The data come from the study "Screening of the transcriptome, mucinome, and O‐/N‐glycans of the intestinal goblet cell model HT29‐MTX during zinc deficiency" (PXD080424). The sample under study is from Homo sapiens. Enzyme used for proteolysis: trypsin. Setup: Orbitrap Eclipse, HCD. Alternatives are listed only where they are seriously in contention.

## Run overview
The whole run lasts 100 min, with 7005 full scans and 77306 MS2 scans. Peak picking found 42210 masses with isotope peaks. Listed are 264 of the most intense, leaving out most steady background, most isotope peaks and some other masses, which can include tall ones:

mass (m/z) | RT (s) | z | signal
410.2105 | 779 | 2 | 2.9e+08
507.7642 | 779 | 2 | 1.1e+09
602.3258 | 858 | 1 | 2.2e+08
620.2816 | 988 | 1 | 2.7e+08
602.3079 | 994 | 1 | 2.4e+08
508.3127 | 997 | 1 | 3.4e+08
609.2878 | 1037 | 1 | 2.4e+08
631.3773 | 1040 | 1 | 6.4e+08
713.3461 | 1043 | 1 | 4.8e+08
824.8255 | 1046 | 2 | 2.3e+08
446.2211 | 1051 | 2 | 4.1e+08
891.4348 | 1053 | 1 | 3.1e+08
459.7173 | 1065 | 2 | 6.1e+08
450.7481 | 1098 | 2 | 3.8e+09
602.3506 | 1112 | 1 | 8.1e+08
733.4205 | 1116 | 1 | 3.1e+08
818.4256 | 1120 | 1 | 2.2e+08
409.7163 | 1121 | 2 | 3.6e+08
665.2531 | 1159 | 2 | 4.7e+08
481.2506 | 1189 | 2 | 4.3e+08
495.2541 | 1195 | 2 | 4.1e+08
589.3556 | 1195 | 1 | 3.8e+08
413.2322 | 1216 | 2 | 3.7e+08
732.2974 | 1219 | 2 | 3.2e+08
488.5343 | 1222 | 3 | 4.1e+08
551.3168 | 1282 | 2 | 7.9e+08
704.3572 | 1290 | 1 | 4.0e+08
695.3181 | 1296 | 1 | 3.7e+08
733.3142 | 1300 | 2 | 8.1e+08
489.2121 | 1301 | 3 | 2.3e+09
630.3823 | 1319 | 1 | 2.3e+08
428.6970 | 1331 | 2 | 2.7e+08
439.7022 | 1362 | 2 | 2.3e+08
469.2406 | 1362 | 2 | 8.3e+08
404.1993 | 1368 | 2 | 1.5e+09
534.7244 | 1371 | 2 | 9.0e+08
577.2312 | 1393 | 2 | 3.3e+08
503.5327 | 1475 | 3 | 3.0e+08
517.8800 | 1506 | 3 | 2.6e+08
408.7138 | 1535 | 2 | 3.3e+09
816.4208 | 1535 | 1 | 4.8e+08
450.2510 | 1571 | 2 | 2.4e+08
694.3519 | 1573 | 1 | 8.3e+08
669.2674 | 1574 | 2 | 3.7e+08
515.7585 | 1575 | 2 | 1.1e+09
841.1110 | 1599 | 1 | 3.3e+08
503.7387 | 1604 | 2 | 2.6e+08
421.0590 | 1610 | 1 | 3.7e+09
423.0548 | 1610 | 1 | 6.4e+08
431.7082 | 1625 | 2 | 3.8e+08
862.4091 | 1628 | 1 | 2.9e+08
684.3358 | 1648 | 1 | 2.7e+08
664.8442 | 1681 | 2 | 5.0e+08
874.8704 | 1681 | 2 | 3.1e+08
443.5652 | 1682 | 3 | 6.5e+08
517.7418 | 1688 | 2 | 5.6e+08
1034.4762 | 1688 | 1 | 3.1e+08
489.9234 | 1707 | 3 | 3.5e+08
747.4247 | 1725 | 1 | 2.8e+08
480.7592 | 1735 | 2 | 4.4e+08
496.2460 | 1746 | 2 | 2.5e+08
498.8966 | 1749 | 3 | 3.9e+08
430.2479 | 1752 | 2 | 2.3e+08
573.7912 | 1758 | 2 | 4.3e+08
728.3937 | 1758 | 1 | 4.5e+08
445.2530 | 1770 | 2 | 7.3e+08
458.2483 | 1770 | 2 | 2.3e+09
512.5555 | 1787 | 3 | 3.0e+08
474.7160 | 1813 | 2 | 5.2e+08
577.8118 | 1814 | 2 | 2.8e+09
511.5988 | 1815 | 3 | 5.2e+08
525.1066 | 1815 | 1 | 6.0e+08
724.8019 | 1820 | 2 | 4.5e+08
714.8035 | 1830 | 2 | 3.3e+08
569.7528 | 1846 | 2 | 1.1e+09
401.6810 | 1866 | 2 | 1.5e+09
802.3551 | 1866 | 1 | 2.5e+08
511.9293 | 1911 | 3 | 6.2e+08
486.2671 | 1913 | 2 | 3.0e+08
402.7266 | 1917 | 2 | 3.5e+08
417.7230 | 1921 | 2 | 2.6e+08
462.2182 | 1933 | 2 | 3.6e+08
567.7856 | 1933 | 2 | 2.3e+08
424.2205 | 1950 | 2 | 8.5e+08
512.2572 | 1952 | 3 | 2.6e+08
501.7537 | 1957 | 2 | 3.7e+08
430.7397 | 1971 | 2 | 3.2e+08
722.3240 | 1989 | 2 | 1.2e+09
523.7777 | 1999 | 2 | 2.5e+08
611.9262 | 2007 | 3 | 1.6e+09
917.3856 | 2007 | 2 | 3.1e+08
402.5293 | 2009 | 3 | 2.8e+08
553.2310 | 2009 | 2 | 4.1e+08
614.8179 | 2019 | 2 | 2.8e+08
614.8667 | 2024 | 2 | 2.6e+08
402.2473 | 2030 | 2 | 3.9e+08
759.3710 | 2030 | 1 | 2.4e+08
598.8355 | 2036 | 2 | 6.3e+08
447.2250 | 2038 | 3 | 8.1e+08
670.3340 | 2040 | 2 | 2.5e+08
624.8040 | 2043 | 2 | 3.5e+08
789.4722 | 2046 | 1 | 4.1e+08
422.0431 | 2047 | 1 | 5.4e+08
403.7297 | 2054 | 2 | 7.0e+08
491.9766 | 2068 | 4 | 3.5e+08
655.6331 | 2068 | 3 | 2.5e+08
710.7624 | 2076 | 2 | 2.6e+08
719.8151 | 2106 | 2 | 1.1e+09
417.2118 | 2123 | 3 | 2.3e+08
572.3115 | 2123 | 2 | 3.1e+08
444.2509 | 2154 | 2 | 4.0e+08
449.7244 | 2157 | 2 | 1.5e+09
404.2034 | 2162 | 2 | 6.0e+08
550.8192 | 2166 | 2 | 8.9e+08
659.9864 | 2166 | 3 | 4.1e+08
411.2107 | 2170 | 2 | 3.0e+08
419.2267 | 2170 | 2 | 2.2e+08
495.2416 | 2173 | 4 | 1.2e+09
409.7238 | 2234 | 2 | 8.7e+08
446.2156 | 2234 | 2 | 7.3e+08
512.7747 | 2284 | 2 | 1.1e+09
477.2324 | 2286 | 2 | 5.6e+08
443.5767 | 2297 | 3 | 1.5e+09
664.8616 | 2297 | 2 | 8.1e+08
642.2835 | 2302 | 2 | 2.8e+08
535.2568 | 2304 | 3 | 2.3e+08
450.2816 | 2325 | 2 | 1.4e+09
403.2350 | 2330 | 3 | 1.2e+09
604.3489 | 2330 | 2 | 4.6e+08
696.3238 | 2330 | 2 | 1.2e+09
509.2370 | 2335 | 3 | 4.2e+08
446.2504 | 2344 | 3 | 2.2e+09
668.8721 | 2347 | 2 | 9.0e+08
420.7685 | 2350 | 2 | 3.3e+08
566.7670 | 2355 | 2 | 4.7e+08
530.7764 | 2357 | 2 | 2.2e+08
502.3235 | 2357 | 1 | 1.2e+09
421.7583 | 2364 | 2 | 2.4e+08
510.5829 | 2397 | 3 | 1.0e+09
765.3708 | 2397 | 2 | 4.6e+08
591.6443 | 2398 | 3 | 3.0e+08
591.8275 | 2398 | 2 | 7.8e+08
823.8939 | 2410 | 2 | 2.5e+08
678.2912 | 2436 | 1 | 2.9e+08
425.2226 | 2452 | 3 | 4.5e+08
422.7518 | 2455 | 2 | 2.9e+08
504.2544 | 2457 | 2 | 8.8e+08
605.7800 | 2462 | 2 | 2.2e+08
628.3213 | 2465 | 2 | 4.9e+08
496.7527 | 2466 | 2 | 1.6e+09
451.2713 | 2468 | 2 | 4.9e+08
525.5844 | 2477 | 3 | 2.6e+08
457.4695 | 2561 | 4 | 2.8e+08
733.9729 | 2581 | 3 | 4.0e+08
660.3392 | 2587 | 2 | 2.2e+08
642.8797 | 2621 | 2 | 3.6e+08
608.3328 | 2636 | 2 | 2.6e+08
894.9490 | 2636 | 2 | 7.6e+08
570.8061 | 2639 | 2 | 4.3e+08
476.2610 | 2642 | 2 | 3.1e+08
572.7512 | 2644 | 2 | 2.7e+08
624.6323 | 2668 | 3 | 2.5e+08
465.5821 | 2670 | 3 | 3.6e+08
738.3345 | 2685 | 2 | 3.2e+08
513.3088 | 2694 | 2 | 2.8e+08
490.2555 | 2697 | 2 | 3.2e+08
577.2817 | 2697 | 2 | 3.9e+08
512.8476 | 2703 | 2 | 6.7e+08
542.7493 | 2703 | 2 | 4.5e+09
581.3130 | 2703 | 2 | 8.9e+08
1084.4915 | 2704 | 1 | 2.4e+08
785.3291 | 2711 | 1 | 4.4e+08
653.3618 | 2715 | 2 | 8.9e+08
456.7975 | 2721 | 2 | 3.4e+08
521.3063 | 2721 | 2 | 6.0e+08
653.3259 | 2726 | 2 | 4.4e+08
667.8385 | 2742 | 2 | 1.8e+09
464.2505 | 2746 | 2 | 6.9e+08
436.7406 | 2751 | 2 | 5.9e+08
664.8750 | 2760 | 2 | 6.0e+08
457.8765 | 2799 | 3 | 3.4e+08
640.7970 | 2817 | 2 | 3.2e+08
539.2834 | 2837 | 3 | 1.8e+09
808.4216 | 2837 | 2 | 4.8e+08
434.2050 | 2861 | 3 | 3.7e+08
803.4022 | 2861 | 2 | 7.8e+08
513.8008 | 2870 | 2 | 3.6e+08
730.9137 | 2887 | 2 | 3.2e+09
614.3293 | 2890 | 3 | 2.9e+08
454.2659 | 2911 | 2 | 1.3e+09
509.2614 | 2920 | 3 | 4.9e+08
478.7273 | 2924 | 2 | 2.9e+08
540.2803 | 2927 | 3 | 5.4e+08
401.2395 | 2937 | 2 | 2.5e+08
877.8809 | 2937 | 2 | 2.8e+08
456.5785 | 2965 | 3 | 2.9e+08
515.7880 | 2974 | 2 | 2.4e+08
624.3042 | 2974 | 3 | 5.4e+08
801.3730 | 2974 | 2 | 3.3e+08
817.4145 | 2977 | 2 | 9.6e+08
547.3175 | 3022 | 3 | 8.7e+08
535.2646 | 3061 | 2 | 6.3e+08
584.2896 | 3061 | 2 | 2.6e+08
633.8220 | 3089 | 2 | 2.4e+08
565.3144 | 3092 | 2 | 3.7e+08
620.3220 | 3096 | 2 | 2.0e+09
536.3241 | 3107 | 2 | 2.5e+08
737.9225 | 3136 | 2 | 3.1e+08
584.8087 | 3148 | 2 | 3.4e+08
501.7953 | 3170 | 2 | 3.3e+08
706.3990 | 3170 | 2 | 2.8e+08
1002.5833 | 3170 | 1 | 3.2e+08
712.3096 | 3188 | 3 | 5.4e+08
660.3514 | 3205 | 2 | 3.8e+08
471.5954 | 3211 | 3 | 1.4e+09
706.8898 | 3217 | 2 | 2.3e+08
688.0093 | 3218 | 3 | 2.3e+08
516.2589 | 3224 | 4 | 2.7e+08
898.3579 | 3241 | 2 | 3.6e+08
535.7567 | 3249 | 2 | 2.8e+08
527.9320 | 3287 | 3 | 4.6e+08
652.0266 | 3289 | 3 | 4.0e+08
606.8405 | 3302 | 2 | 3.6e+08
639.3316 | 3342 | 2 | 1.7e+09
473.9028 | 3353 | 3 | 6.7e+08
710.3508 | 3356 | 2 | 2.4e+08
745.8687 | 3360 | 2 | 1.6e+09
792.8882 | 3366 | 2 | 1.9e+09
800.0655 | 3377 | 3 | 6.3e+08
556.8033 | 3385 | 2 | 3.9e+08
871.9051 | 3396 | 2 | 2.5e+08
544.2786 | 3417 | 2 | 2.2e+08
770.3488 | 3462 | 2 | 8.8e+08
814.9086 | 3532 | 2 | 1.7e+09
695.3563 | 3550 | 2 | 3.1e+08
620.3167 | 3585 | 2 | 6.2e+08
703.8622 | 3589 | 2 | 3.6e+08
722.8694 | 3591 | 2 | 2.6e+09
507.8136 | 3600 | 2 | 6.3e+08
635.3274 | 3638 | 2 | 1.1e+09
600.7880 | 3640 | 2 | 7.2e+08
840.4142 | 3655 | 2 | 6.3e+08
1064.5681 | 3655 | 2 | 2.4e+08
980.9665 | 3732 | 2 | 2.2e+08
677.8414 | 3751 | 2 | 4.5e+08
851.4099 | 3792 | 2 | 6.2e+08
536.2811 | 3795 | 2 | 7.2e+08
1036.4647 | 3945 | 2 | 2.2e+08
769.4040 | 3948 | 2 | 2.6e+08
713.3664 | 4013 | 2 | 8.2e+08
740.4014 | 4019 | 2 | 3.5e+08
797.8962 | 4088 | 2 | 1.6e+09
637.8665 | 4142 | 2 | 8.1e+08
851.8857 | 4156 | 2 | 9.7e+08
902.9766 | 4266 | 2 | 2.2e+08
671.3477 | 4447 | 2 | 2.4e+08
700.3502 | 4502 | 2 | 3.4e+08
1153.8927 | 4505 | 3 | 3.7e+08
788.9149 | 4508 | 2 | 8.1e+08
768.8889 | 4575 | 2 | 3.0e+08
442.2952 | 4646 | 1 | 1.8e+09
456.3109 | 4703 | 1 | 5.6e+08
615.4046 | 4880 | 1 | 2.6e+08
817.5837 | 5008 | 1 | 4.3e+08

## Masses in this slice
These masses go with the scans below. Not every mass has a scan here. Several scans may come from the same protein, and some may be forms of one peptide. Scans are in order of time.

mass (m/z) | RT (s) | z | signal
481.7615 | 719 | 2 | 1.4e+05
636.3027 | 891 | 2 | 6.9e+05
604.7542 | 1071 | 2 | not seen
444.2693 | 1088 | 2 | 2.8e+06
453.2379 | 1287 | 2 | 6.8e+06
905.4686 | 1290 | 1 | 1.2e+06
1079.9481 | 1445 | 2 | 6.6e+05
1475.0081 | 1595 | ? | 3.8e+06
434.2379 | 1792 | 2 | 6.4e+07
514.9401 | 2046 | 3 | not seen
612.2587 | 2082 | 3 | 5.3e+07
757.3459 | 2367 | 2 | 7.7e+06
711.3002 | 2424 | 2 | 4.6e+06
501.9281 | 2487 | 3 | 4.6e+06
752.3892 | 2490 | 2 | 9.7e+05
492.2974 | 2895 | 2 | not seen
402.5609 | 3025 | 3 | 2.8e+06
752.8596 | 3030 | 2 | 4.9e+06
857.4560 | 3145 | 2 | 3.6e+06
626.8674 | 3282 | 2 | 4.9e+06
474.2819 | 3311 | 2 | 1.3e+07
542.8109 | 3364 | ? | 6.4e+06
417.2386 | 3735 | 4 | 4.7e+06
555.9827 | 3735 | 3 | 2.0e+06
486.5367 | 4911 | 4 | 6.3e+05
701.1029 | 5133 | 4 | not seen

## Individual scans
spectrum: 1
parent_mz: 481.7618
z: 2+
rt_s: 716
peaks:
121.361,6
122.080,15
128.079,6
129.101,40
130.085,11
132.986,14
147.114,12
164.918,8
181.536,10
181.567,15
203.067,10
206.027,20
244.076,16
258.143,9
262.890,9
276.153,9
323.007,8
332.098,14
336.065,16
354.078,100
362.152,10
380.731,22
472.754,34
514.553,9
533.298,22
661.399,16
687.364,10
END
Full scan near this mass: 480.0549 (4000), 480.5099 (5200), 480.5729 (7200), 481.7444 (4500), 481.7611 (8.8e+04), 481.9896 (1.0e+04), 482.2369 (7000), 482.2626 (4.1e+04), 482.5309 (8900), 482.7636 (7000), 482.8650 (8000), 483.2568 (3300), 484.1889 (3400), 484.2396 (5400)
Matched peaks:
147.114	y1 +K
276.153	y2 +E
533.298	y4 +KE
661.399	y5 +K
380.731	y6++ +V
203.067	b2 +SD
687.364	b6
129.101	y1-H2O
130.085	y1-NH3
258.143	y2-H2O
472.754	precursor-H2O++
Proposed sequence: SDVKKEEK, secure, 99%
Source protein: 26S proteasome non-ATPase regulatory subunit 7 (PSMD7, P51665)

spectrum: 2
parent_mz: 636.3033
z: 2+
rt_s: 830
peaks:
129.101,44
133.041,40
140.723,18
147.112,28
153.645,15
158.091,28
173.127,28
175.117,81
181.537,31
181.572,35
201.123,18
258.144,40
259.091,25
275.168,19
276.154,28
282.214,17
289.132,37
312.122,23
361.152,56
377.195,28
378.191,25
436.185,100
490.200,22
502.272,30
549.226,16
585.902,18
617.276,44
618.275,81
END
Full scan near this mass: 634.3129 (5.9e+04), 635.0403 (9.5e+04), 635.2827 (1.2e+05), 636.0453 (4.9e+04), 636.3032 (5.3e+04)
Matched peaks: none
Proposed sequence: no confident match

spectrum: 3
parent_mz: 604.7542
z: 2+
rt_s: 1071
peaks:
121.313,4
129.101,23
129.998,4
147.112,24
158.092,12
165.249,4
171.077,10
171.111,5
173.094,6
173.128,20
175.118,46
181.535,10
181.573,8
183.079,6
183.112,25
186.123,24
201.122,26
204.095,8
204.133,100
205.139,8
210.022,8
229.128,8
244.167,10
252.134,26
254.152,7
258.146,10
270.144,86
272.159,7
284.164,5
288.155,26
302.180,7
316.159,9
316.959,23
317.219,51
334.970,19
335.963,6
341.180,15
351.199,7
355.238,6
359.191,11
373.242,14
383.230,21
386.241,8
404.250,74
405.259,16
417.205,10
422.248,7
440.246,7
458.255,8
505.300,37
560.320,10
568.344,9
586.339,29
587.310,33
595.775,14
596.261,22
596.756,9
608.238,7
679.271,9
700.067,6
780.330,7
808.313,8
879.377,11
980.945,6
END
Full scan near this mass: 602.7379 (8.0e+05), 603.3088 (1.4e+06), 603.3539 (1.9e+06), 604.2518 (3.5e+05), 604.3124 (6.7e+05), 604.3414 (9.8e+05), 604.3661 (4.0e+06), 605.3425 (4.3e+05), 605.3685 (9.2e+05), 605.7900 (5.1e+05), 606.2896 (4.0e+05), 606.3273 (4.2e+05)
Matched peaks: none
Proposed sequence: unidentified

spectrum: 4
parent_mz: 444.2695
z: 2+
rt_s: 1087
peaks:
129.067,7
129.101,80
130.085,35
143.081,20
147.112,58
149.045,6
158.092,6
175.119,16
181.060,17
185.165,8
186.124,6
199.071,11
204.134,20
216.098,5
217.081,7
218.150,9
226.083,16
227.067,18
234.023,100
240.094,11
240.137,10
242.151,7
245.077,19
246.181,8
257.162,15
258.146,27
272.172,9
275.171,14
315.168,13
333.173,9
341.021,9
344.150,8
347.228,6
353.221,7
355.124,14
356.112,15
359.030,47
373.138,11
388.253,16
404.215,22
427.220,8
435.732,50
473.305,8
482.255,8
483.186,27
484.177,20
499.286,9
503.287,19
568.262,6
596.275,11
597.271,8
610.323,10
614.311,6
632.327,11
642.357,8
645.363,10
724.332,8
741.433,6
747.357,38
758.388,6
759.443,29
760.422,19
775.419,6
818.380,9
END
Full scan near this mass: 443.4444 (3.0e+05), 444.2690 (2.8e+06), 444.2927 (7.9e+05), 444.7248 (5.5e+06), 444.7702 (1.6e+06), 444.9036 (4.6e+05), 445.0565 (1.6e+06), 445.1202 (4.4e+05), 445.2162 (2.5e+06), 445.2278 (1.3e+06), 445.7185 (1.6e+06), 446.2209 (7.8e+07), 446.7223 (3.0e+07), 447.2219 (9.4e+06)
Matched peaks:
147.112	y1 +K
275.171	y2 +Q
503.287	y4 +EV
759.443	y6 +QK
257.162	b2 +KQ
741.433	b6
130.085	y1-NH3
258.146	y2-NH3
240.137	b2-NH3
Proposed sequence: KQKEVQK, uncertain, 45% / KNKELQK, outside chance, 15%

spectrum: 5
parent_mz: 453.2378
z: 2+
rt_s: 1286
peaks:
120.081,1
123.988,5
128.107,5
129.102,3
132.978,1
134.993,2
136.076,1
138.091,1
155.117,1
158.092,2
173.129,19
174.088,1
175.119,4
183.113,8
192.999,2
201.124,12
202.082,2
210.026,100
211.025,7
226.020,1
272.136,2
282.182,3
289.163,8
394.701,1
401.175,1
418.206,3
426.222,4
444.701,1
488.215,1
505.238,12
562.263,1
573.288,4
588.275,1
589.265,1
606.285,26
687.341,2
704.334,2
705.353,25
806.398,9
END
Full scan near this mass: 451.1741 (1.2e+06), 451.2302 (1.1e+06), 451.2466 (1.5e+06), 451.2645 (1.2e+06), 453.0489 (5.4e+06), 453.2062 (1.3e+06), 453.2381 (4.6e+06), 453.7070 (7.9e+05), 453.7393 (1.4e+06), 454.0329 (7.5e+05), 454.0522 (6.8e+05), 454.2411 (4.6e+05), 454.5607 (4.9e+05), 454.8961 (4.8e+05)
Matched peaks:
175.119	y1 +R
289.163	y3 +GG
418.206	y4 +E
505.238	y5 +S
606.285	y6 +T
705.353	y7 +V
806.398	y8 +T
201.124	b2 +VT
158.092	y1-NH3
272.136	y3-NH3
401.175	y4-NH3
488.215	y5-NH3
588.275	y6-H2O
589.265	y6-NH3
687.341	y7-H2O
394.701	y8-H2O++
183.113	b2-H2O
282.182	b3-H2O
173.129	a2
Proposed sequence: VTVTSEGGR, secure, 99%
Source protein: Basement membrane-specific heparan sulfate proteoglycan core protein (HSPG2, P98160)

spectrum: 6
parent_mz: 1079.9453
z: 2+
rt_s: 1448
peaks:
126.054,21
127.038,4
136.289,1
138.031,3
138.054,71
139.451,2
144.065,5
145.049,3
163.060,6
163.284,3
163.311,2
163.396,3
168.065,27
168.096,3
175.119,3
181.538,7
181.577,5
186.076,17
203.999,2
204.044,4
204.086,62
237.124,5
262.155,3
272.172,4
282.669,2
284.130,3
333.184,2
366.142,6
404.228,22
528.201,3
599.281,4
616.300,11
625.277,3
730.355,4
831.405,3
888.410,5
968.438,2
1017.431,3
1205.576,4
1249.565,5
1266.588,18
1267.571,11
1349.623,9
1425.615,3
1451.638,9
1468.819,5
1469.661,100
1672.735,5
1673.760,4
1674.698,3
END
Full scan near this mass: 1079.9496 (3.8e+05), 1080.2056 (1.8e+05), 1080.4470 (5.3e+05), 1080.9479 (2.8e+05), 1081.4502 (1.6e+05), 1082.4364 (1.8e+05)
Matched peaks:
175.119	y1 +R
262.155	y2 +S
333.184	y3 +A
404.228	y4 +A
616.300	y6 +PD
730.355	y7 +N
831.405	y8 +T
888.410	y9 +G
599.281	y6-NH3
237.124	a2
138.054	HexNAc fragment oxonium
144.065	HexNAc fragment oxonium
168.065	HexNAc-2H2O oxonium
186.076	HexNAc-H2O oxonium
204.086	HexNAc oxonium
366.142	HexHexNAc oxonium
528.201	Hex2HexNAc oxonium
1266.588	Y0
1469.661	Y1
1672.735	Y2
Proposed sequence: TYN[Glycan:HexNAc2Hex3]GTNPDAASR, probable, 90%
Source protein: Tetraspanin-3 (TSPAN3, O60637)

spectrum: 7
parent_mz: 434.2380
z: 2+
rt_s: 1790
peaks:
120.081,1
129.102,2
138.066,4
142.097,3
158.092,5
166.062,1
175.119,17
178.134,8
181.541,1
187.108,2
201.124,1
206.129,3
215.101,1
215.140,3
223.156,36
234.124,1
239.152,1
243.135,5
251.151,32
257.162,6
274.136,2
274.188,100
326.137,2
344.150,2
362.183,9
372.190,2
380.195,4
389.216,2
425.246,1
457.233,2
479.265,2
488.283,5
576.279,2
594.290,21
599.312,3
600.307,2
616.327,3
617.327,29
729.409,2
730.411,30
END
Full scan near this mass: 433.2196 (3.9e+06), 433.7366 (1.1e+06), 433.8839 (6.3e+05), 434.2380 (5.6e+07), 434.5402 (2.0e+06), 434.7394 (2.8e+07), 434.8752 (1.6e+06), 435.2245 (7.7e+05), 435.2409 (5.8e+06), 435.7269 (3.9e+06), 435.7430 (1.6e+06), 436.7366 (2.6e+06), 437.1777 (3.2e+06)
Matched peaks:
175.119	y1 +R
274.188	y2 +V
389.216	y3 +D
617.327	y5 +DL
730.411	y6 +I
251.151	b2 +HI
479.265	b4 +DL
594.290	b5 +D
158.092	y1-NH3
257.162	y2-NH3
372.190	y3-NH3
599.312	y5-H2O
576.279	b5-H2O
223.156	a2
187.108	int(DV-CO)
215.101	int(DV)
457.233	int(IDLD)
Proposed sequence: HIDLDVR, secure, 98%
Source protein: Ubiquitin carboxyl-terminal hydrolase 6 (USP6, P35125)

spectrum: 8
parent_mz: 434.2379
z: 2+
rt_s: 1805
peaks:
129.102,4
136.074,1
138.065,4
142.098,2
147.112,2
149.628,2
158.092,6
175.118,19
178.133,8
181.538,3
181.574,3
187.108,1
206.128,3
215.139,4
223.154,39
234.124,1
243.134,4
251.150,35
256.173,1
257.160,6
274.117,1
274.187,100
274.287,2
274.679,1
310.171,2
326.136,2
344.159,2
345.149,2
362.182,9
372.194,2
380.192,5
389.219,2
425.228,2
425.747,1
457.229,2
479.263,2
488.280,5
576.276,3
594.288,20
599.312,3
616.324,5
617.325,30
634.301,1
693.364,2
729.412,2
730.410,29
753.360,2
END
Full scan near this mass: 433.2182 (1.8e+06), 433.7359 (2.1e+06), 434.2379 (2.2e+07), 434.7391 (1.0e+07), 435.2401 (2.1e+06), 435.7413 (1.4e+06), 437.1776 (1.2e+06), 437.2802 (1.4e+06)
Same precursor as scan 7 and at about the same time. Recurring here: that scan's b2, b4, b5, y1, y2, y3, y5 and y6.
Matched peaks:
175.118	y1 +R
274.187	y2 +V
389.219	y3 +D
617.325	y5 +DL
730.410	y6 +I
251.150	b2 +HI
479.263	b4 +DL
594.288	b5 +D
693.364	b6 +V
158.092	y1-NH3
257.160	y2-NH3
599.312	y5-H2O
576.276	b5-H2O
223.154	a2
425.228	precursor-H2O++
457.229	int(IDLD)
Proposed sequence: HIDLDVR, probable, 95%
Source protein: Ubiquitin carboxyl-terminal hydrolase 6 (USP6, P35125)

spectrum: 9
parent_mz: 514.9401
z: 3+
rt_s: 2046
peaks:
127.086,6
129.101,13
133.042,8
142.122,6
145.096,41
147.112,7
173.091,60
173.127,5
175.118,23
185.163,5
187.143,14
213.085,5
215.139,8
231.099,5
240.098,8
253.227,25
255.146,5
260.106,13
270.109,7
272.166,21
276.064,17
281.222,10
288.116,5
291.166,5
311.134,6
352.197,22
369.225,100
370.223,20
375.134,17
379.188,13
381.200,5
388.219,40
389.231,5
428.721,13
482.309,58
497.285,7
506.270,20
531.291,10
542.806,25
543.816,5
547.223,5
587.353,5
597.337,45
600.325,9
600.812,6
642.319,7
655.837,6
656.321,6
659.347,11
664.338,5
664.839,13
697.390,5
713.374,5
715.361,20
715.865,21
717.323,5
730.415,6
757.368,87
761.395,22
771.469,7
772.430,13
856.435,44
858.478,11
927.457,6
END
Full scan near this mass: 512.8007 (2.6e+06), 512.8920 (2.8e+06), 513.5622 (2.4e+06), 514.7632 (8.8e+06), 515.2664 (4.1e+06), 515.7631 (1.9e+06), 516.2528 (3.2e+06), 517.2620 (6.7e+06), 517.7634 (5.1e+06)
Matched peaks:
147.112	y1 +K
291.166	y3 +GS
388.219	y4 +P
730.415	y7 +QTL
542.806	y10++ +PEK
600.325	y11++ +D
664.839	y12++ +E
715.361	y13++ +T
215.139	b2 +LT
129.101	y1-H2O
713.374	y7-NH3
655.837	y12-H2O++
656.321	y12-NH3++
187.143	a2
715.865	y13++ isotope
Proposed sequence: LTEDPEKQTLPGSK, secure, 99%
Source protein: Nicotinate phosphoribosyltransferase (NAPRT, Q6XQN6)
Probably co-isolated: TAVC[Carbamidomethyl]DIPPR, charge 2, m/z 514.76; its peaks: b2 173.091, y1 175.118, y3 369.225, y4 482.309, y5 597.337, y6 757.368, y7 856.435

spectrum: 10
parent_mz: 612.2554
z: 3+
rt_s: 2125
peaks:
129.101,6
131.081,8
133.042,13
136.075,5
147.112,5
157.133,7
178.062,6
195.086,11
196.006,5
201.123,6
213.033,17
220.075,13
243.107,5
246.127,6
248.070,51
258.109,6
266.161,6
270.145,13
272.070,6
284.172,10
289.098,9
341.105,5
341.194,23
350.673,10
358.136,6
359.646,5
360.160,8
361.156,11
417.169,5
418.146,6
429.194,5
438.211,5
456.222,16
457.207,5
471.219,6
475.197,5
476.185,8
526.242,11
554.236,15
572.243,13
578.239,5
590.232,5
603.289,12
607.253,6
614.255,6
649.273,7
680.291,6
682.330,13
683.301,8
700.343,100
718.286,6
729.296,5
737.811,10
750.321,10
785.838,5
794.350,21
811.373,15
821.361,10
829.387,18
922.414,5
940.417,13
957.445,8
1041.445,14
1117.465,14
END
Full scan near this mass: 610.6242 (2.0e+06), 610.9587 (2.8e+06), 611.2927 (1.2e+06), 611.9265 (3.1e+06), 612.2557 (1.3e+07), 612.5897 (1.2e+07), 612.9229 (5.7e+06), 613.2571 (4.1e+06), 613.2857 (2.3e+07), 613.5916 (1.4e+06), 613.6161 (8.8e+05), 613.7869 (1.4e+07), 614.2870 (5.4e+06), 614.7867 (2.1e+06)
Matched peaks: none
Proposed sequence: no confident match

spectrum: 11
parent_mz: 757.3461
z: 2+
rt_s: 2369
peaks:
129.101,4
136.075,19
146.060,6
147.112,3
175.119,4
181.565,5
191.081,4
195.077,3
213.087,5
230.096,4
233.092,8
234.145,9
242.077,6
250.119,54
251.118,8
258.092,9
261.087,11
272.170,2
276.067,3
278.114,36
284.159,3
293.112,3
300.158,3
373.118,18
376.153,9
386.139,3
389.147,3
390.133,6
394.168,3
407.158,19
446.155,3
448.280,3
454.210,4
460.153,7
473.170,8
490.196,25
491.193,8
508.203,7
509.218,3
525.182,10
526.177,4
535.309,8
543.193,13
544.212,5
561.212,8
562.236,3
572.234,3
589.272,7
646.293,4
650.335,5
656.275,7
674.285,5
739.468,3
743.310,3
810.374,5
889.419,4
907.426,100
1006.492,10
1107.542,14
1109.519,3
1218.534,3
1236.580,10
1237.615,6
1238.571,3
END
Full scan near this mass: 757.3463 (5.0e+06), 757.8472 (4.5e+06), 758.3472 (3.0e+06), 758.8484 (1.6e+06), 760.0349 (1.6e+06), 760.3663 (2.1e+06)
Matched peaks:
147.112	y1 +K
234.145	y2 +S
448.280	y4 +TI
535.309	y5 +S
650.335	y6 +D
810.374	y7 +C[Carbamidomethyl]
907.426	y8 +P
454.210	y8++
1006.492	y9 +V
1107.542	y10 +T
1236.580	y11 +E
278.114	b2 +NY
407.158	b3 +E
508.203	b4 +T
129.101	y1-H2O
889.419	y8-H2O
261.087	b2-NH3
389.147	b3-H2O
390.133	b3-NH3
490.196	b4-H2O
589.272	b5-H2O
250.119	a2
230.096	int(PC[Carbamidomethyl]-CO)
258.092	int(PC[Carbamidomethyl])
276.067	int(C[Carbamidomethyl]D)
293.112	int(YE)
373.118	int(PC[Carbamidomethyl]D)
460.153	int(PC[Carbamidomethyl]DS)
674.285	int(PC[Carbamidomethyl]DSTI)
136.075	Y immonium
Proposed sequence: NYETVPC[Carbamidomethyl]DSTISK, secure, 99%
Source protein: Adhesion G-protein coupled receptor G6 (ADGRG6, Q86SQ4)

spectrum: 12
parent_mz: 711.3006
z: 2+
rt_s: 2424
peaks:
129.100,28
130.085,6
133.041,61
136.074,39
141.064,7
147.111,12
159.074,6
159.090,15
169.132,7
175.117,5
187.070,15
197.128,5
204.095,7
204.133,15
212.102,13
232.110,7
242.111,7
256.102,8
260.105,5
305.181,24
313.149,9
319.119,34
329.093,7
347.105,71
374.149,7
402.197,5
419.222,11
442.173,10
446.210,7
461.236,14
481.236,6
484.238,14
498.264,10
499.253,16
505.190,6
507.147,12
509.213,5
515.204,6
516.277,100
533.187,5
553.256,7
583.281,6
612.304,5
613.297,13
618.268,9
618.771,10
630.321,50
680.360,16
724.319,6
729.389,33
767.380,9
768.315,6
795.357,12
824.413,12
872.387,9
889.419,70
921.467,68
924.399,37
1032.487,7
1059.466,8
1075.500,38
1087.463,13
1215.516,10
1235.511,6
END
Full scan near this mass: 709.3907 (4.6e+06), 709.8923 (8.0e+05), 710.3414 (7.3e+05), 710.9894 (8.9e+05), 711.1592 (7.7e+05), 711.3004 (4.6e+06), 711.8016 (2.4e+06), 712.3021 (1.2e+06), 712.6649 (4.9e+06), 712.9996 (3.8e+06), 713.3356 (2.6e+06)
Matched peaks:
147.111	y1 +K
204.133	y2 +G
305.181	y3 +T
419.222	y4 +N
516.277	y5 +P
630.321	y6 +N
729.389	y7 +V
889.419	y8 +C[Carbamidomethyl]
1075.500	y9 +W
1235.511	y10 +C[Carbamidomethyl]
618.268	y10++
187.070	b2 +GE
347.105	b3 +C[Carbamidomethyl]
533.187	b4 +W
130.085	y1-NH3
402.197	y4-NH3
498.264	y5-H2O
499.253	y5-NH3
612.304	y6-H2O
613.297	y6-NH3
872.387	y8-NH3
329.093	b3-H2O
159.074	a2
505.190	a4
212.102	int(NP)
232.110	int(C[Carbamidomethyl]V-CO)
260.105	int(C[Carbamidomethyl]V)
313.149	int(PNT)
374.149	int(C[Carbamidomethyl]VN)
507.147	int(C[Carbamidomethyl]WC[Carbamidomethyl])
133.041	C(cam) immonium
159.090	W immonium
618.771	y10++ isotope
Proposed sequence: GEC[Carbamidomethyl]WC[Carbamidomethyl]VNPNTGK, secure, 99%
Source protein: Insulin-like growth factor-binding protein 2 (IGFBP2, P18065)

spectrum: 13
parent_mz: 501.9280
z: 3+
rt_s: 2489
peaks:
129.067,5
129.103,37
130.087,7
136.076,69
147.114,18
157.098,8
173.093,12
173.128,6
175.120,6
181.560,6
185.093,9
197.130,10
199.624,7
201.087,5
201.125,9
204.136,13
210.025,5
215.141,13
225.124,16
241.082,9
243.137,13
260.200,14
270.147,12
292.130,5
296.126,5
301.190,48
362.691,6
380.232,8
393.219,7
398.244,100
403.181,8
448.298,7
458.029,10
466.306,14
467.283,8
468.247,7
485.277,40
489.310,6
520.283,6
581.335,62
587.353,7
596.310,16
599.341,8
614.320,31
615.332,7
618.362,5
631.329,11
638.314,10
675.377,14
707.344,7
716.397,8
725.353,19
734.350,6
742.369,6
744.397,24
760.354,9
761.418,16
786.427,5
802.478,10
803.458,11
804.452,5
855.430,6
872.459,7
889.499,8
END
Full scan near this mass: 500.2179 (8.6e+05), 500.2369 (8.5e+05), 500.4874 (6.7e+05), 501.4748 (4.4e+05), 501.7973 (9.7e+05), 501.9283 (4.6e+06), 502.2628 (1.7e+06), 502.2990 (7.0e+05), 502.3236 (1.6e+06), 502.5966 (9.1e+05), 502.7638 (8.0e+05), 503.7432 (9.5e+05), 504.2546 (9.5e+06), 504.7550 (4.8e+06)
Matched peaks:
147.114	y1 +K
204.136	y2 +G
301.190	y3 +P
398.244	y4 +P
199.624	y4++
485.277	y5 +S
614.320	y6 +E
742.369	y7 +Q
631.329	y11++
243.137	b2 +EL
599.341	b5 +KLD
129.103	y1-H2O
130.087	y1-NH3
380.232	y4-H2O
468.247	y5-NH3
596.310	y6-H2O
725.353	y7-NH3
362.691	y7-H2O++
225.124	b2-H2O
466.306	b4-H2O
467.283	b4-NH3
581.335	b5-H2O
744.397	b6-H2O
872.459	b7-H2O
215.141	a2
157.098	int(SP-CO)
185.093	int(SP)
292.130	int(YQ)
520.283	int(KLDY)
136.076	Y immonium
Proposed sequence: ELKLDYQESPPGK, secure, 99%
Source protein: Inter-alpha-trypsin inhibitor heavy chain H4 (ITIH4, Q3T052, Bos taurus), a common contaminant

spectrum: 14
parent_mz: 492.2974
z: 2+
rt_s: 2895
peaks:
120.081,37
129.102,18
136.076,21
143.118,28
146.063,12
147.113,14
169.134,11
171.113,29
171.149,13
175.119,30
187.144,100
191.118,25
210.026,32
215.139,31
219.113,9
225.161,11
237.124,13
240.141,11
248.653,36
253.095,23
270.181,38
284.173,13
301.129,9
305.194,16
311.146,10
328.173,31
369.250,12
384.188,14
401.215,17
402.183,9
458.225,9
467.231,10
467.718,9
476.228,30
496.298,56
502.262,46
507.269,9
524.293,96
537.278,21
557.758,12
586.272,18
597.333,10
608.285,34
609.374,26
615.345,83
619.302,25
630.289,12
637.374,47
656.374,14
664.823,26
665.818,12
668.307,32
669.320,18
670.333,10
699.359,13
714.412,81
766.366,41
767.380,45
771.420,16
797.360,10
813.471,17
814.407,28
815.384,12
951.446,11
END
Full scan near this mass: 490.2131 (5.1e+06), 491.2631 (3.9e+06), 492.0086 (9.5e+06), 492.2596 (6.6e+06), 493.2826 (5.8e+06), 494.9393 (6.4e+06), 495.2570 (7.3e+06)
Matched peaks:
175.119	y1 +R
401.215	y3 +PE
502.262	y4 +T
615.345	y5 +L
714.412	y6 +V
171.113	b2 +GL
270.181	b3 +V
369.250	b4 +V
384.188	y3-NH3
597.333	y5-H2O
143.118	a2
Proposed sequence: GLVVLTPER, secure, 99%
Source protein: Disintegrin and metalloproteinase domain-containing protein 15 (ADAM15, Q13444)

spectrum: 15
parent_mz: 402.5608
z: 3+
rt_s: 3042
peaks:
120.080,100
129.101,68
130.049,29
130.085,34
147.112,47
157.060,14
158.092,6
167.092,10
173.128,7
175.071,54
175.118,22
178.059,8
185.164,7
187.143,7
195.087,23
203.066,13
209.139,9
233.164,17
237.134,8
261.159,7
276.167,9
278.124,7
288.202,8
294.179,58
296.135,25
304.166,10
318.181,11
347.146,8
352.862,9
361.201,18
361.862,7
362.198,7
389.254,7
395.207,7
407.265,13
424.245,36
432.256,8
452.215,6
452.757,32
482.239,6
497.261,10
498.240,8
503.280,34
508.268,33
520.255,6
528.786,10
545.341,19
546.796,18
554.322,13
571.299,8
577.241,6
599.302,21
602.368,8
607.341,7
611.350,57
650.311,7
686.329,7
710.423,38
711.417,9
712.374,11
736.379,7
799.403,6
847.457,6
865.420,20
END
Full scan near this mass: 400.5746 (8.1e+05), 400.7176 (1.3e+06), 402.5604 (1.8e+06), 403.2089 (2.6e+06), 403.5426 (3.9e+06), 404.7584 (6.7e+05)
Matched peaks:
175.118	y1 +R
361.201	y2 +W
508.268	y3 +F
607.341	y4 +V
736.379	y5 +E
865.420	y6 +E
497.261	y7++ +K
546.796	y8++ +V
158.092	y1-NH3
185.164	a2
120.080	F immonium
Proposed sequence: LVKEEVFWR, secure, 99%
Source protein: Synapse-associated protein 1 (SYAP1, Q96A49)

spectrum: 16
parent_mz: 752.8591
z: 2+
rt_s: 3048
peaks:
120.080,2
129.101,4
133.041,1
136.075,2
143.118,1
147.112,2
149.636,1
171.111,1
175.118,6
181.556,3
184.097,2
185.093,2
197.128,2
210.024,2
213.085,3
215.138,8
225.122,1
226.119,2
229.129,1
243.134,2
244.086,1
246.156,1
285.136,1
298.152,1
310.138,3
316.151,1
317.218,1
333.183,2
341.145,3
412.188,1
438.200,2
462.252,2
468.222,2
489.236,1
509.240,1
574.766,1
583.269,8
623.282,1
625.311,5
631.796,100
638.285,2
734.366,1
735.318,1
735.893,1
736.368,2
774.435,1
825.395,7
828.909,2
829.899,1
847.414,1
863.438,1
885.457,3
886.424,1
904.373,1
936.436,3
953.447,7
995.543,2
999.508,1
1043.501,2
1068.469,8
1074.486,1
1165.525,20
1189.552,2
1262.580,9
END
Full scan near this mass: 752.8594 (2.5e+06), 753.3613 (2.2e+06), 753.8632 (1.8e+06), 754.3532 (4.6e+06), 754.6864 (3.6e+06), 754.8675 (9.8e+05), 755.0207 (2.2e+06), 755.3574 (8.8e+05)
Matched peaks:
175.118	y1 +R
246.156	y2 +A
462.252	y4 +CI
625.311	y5 +Y
825.395	y7 +AE
953.447	y8 +Q
1068.469	y9 +D
1165.525	y10 +P
583.269	y10++
1262.580	y11 +P
631.796	y11++
243.134	b2 +EL
229.129	y2-NH3
936.436	y8-NH3
468.222	y8-H2O++
623.282	y11-NH3++
225.122	b2-H2O
215.138	a2
185.093	int(PD-CO)
213.085	int(PD)
310.138	int(PPD)
341.145	int(PDQ)
438.200	int(PPDQ)
136.075	Y immonium
Proposed sequence: ELPPDQAEYCIAR, secure, 99%
Source protein: Alpha-actinin-4 (ACTN4, O43707) (or a close relative)

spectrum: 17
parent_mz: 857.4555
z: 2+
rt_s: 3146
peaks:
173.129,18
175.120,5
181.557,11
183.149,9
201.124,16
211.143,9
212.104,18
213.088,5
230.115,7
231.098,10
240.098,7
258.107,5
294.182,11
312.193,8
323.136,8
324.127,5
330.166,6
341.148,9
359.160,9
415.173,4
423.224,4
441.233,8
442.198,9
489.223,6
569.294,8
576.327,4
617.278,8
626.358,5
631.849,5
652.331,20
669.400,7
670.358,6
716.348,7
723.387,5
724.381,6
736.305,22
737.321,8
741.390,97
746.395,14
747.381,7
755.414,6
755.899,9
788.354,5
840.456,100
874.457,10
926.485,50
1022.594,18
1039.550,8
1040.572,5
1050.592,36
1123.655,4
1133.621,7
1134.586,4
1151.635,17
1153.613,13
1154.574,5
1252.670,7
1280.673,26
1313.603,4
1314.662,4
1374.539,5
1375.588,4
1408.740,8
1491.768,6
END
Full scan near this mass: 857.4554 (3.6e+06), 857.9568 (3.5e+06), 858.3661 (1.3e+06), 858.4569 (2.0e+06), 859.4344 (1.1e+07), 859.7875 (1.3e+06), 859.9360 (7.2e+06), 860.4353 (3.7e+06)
Matched peaks:
874.457	y8
626.358	b6
741.390	b7 +D
840.456	b8 +V
1050.592	b10 +PL
1151.635	b11 +T
576.327	b11++
1280.673	b12 +E
1408.740	b13 +Q
755.414	b14++ +T
723.387	b7-H2O
1133.621	b11-H2O
631.849	b12-H2O++
1491.768	b14-H2O
746.395	b14-H2O++
1022.594	a10
173.129	int(TV-CO)
183.149	int(PL-CO)
201.124	int(TV)
211.143	int(PL)
212.104	int(QT-H2O)
213.088	int(TE-H2O)
230.115	int(QT)
231.098	int(TE)
240.098	int(EQ-H2O)
258.107	int(EQ)
294.182	int(PLT-H2O)
312.193	int(PLT)
441.233	int(PLTE)
569.294	int(PLTEQ)
Proposed sequence: VALRGEDVPLTEQTVS, secure, 99%
Source protein: Coatomer subunit zeta-1 (COPZ1, P61923)

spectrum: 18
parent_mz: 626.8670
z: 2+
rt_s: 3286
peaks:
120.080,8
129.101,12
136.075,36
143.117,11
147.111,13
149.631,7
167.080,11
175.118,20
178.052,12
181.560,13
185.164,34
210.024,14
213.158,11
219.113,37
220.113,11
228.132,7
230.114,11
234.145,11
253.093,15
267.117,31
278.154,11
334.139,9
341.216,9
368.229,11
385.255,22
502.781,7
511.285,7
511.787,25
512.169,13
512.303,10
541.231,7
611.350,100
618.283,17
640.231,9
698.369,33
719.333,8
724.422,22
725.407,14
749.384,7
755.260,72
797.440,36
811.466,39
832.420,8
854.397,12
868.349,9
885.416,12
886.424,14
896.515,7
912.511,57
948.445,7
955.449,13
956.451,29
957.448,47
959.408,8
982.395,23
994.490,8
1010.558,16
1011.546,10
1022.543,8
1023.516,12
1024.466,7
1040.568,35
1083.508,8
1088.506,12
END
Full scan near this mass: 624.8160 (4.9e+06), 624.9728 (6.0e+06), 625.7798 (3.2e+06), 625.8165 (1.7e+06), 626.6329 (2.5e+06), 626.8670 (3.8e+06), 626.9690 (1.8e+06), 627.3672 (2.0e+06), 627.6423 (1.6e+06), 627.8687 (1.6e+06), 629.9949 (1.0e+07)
Matched peaks:
175.118	y1 +R
385.255	y3 +PL
611.350	y5 +PE
724.422	y6 +L
811.466	y7 +S
912.511	y8 +T
1040.568	y9 +Q
213.158	b2 +VL
341.216	b3 +Q
368.229	y3-NH3
511.787	y9-H2O++
511.285	b5-H2O
185.164	a2
Proposed sequence: VLQTSLPEPLR, secure, 99%
Source protein: Disintegrin and metalloproteinase domain-containing protein 15 (ADAM15, Q13444)

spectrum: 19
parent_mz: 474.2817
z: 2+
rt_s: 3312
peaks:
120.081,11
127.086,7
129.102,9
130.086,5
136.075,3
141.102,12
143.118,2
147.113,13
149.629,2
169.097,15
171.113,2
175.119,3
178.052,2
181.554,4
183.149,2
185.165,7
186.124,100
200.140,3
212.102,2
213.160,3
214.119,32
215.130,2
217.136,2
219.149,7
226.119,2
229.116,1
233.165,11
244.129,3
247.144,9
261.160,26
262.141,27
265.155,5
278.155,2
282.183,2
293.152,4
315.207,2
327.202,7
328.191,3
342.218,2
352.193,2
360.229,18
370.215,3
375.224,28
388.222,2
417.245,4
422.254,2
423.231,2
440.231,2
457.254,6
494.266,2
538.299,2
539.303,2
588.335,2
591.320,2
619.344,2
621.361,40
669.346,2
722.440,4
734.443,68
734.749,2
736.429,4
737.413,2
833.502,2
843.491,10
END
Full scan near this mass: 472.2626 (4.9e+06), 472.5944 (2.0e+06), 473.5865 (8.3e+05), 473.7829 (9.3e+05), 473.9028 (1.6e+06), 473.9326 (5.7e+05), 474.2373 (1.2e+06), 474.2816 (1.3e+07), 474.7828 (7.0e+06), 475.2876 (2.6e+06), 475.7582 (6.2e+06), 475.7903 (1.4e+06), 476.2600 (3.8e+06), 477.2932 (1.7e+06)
Matched peaks:
147.113	y1 +K
262.141	y2 +D
375.224	y3 +I
621.361	y5 +FV
734.443	y6 +I
214.119	b2 +NV
327.202	b3 +I
129.102	y1-H2O
130.086	y1-NH3
244.129	y2-H2O
186.124	a2
185.165	int(VI-CO)
213.160	int(VI)
219.149	int(FV-CO)
229.116	int(ID)
233.165	int(IF-CO)
247.144	int(FV)
261.160	int(IF)
360.229	int(VIF)
120.081	F immonium
Proposed sequence: NVIFVIDK, secure, 99%
Source protein: Inter-alpha-trypsin inhibitor heavy chain H4 (ITIH4, Q3T052, Bos taurus), a common contaminant

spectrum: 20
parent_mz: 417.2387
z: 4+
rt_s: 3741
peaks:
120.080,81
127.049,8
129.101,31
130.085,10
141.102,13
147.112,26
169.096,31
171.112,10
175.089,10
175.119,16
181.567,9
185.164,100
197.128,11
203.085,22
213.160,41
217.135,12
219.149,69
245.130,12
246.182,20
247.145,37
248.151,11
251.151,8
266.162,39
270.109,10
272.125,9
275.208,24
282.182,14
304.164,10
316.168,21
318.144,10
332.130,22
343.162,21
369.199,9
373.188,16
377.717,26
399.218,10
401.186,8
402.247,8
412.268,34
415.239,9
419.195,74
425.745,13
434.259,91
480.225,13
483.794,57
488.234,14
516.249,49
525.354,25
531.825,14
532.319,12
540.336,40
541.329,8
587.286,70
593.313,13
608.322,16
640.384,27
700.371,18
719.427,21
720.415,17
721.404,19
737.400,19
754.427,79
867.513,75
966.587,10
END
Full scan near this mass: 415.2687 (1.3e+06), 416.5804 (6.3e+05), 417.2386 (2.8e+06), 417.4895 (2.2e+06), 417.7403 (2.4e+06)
Matched peaks:
147.112	y1 +K
275.208	y2 +K
412.268	y3 +H
525.354	y4 +I
640.384	y5 +D
754.427	y6 +N
377.717	y6++
867.513	y7 +L
434.259	y7++
966.587	y8 +V
483.794	y8++
540.336	y9++ +L
247.145	b2 +FV
304.164	b3 +G
419.195	b4 +D
516.249	b5 +P
587.286	b6 +A
700.371	b7 +L
129.101	y1-H2O
130.085	y1-NH3
737.400	y6-NH3
369.199	y6-NH3++
425.745	y7-NH3++
531.825	y9-NH3++
401.186	b4-H2O
219.149	a2
141.102	int(PA-CO)
169.096	int(PA)
185.164	int(LV-CO)
213.160	int(LV)
251.151	int(IH)
266.162	int(HK)
270.109	int(GDP)
272.125	int(VGD)
282.182	int(PAL)
343.162	int(LND)
480.225	int(NDIH)
120.080	F immonium
Proposed sequence: FVGDPALVLNDIHKK, secure, 99%
Source protein: Dystroglycan 1 (DAG1, Q14118)

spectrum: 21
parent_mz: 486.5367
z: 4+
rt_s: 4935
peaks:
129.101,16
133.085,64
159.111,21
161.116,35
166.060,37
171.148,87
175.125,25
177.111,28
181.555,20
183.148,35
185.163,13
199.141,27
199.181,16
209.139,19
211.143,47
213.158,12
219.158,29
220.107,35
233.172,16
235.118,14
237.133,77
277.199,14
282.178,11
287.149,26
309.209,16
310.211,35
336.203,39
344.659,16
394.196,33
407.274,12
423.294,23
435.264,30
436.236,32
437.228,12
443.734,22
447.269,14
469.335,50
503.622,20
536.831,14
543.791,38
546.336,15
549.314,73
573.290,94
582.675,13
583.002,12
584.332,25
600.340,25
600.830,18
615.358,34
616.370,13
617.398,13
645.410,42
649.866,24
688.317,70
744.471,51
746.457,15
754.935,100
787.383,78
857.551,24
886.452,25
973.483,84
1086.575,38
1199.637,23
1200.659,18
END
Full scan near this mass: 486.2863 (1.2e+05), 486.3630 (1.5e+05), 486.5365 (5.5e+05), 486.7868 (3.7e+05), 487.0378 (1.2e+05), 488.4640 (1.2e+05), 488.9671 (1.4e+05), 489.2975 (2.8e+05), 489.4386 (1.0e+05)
Matched peaks:
436.236	y3 +FNR
573.290	y4 +H
287.149	y4++
688.317	y5 +D
344.659	y5++
787.383	y6 +V
394.196	y6++
886.452	y7 +V
443.734	y7++
973.483	y8 +S
1086.575	y9 +L
543.791	y9++
1199.637	y10 +L
600.340	y10++
649.866	y11++ +V
754.935	y13++ +PL
503.622	y13+++
549.314	y14+++ +H
615.358	y16+++ +VV
199.141	b2 +VV
435.264	b4 +VH
645.410	b6 +PL
744.471	b7 +V
857.551	b8 +L
171.148	a2
407.274	a4
183.148	int(PL-CO)
185.163	int(LV-CO)
209.139	int(VH-CO)
211.143	int(PL)
213.158	int(LV)
235.118	int(HP)
237.133	int(VH)
310.211	int(PLV)
336.203	int(VVH)
423.294	int(PLVL)
447.269	int(VHPL)
Proposed sequence: VVVHPLVLLSVVDHFNR, secure, 99%
Source protein: 26S proteasome non-ATPase regulatory subunit 7 (PSMD7, P51665)

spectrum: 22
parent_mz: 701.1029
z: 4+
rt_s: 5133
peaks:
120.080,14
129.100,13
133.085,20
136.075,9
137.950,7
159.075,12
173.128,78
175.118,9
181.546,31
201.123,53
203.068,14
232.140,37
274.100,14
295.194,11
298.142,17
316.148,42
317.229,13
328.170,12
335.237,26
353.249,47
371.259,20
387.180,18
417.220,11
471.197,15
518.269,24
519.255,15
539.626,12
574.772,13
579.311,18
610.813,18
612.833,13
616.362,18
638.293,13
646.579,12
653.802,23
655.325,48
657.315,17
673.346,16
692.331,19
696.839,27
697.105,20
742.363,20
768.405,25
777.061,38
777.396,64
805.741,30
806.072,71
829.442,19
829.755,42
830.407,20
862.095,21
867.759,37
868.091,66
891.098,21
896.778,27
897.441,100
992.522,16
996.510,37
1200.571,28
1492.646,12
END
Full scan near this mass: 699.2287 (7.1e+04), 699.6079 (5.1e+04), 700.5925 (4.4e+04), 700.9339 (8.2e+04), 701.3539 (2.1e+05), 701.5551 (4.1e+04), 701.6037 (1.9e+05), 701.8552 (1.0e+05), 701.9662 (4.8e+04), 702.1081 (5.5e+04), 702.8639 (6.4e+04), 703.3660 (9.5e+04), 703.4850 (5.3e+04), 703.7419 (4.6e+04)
Matched peaks: none
Proposed sequence: none found

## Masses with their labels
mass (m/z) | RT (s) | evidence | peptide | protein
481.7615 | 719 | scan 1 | SDVKKEEK | PSMD7
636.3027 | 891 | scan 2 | unknown | -
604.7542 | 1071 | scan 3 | unknown | -
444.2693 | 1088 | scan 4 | KQKEVQK (only a guess) | -
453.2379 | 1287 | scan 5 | VTVTSEGGR | HSPG2
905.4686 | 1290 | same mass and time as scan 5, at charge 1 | VTVTSEGGR | HSPG2
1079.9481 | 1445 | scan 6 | TYN[Glycan:HexNAc2Hex3]GTNPDAASR | TSPAN3
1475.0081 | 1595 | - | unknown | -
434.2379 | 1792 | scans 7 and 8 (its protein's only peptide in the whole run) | HIDLDVR | USP6 (rests on one peptide)
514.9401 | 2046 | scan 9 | LTEDPEKQTLPGSK | NAPRT
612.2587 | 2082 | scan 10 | unknown | -
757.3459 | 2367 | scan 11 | NYETVPC[Carbamidomethyl]DSTISK | ADGRG6
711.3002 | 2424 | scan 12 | GEC[Carbamidomethyl]WC[Carbamidomethyl]VNPNTGK | IGFBP2
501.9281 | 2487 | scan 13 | ELKLDYQESPPGK | ITIH4 of Bos taurus, a contaminant
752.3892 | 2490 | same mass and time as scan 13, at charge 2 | ELKLDYQESPPGK | ITIH4 of Bos taurus, a contaminant
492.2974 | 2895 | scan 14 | GLVVLTPER | ADAM15
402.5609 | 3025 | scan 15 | LVKEEVFWR | SYAP1
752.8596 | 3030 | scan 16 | ELPPDQAEYCIAR | ACTN4 (or a close relative)
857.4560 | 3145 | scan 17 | VALRGEDVPLTEQTVS | COPZ1
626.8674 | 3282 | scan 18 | VLQTSLPEPLR | ADAM15
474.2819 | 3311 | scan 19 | NVIFVIDK | ITIH4 of Bos taurus, a contaminant
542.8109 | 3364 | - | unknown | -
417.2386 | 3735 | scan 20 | FVGDPALVLNDIHKK | DAG1
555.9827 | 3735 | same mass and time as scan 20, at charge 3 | FVGDPALVLNDIHKK | DAG1
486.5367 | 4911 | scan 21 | VVVHPLVLLSVVDHFNR | PSMD7
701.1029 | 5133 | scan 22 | unknown | -

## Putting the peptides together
- Scans 1 and 21: 2 peptides of 26S proteasome non-ATPase regulatory subunit 7 (PSMD7, P51665). These scans cover residues 9-25 and 313-320 of its 324 residues.
- Scans 13 and 19: 2 peptides of Inter-alpha-trypsin inhibitor heavy chain H4 (ITIH4, Q3T052, Bos taurus), a common contaminant. These scans cover residues 275-282 and 895-907 of its 916 residues.
- Scans 14 and 18: 2 peptides of Disintegrin and metalloproteinase domain-containing protein 15 (ADAM15, Q13444). These scans cover residues 60-70 and 141-149 of its 863 residues.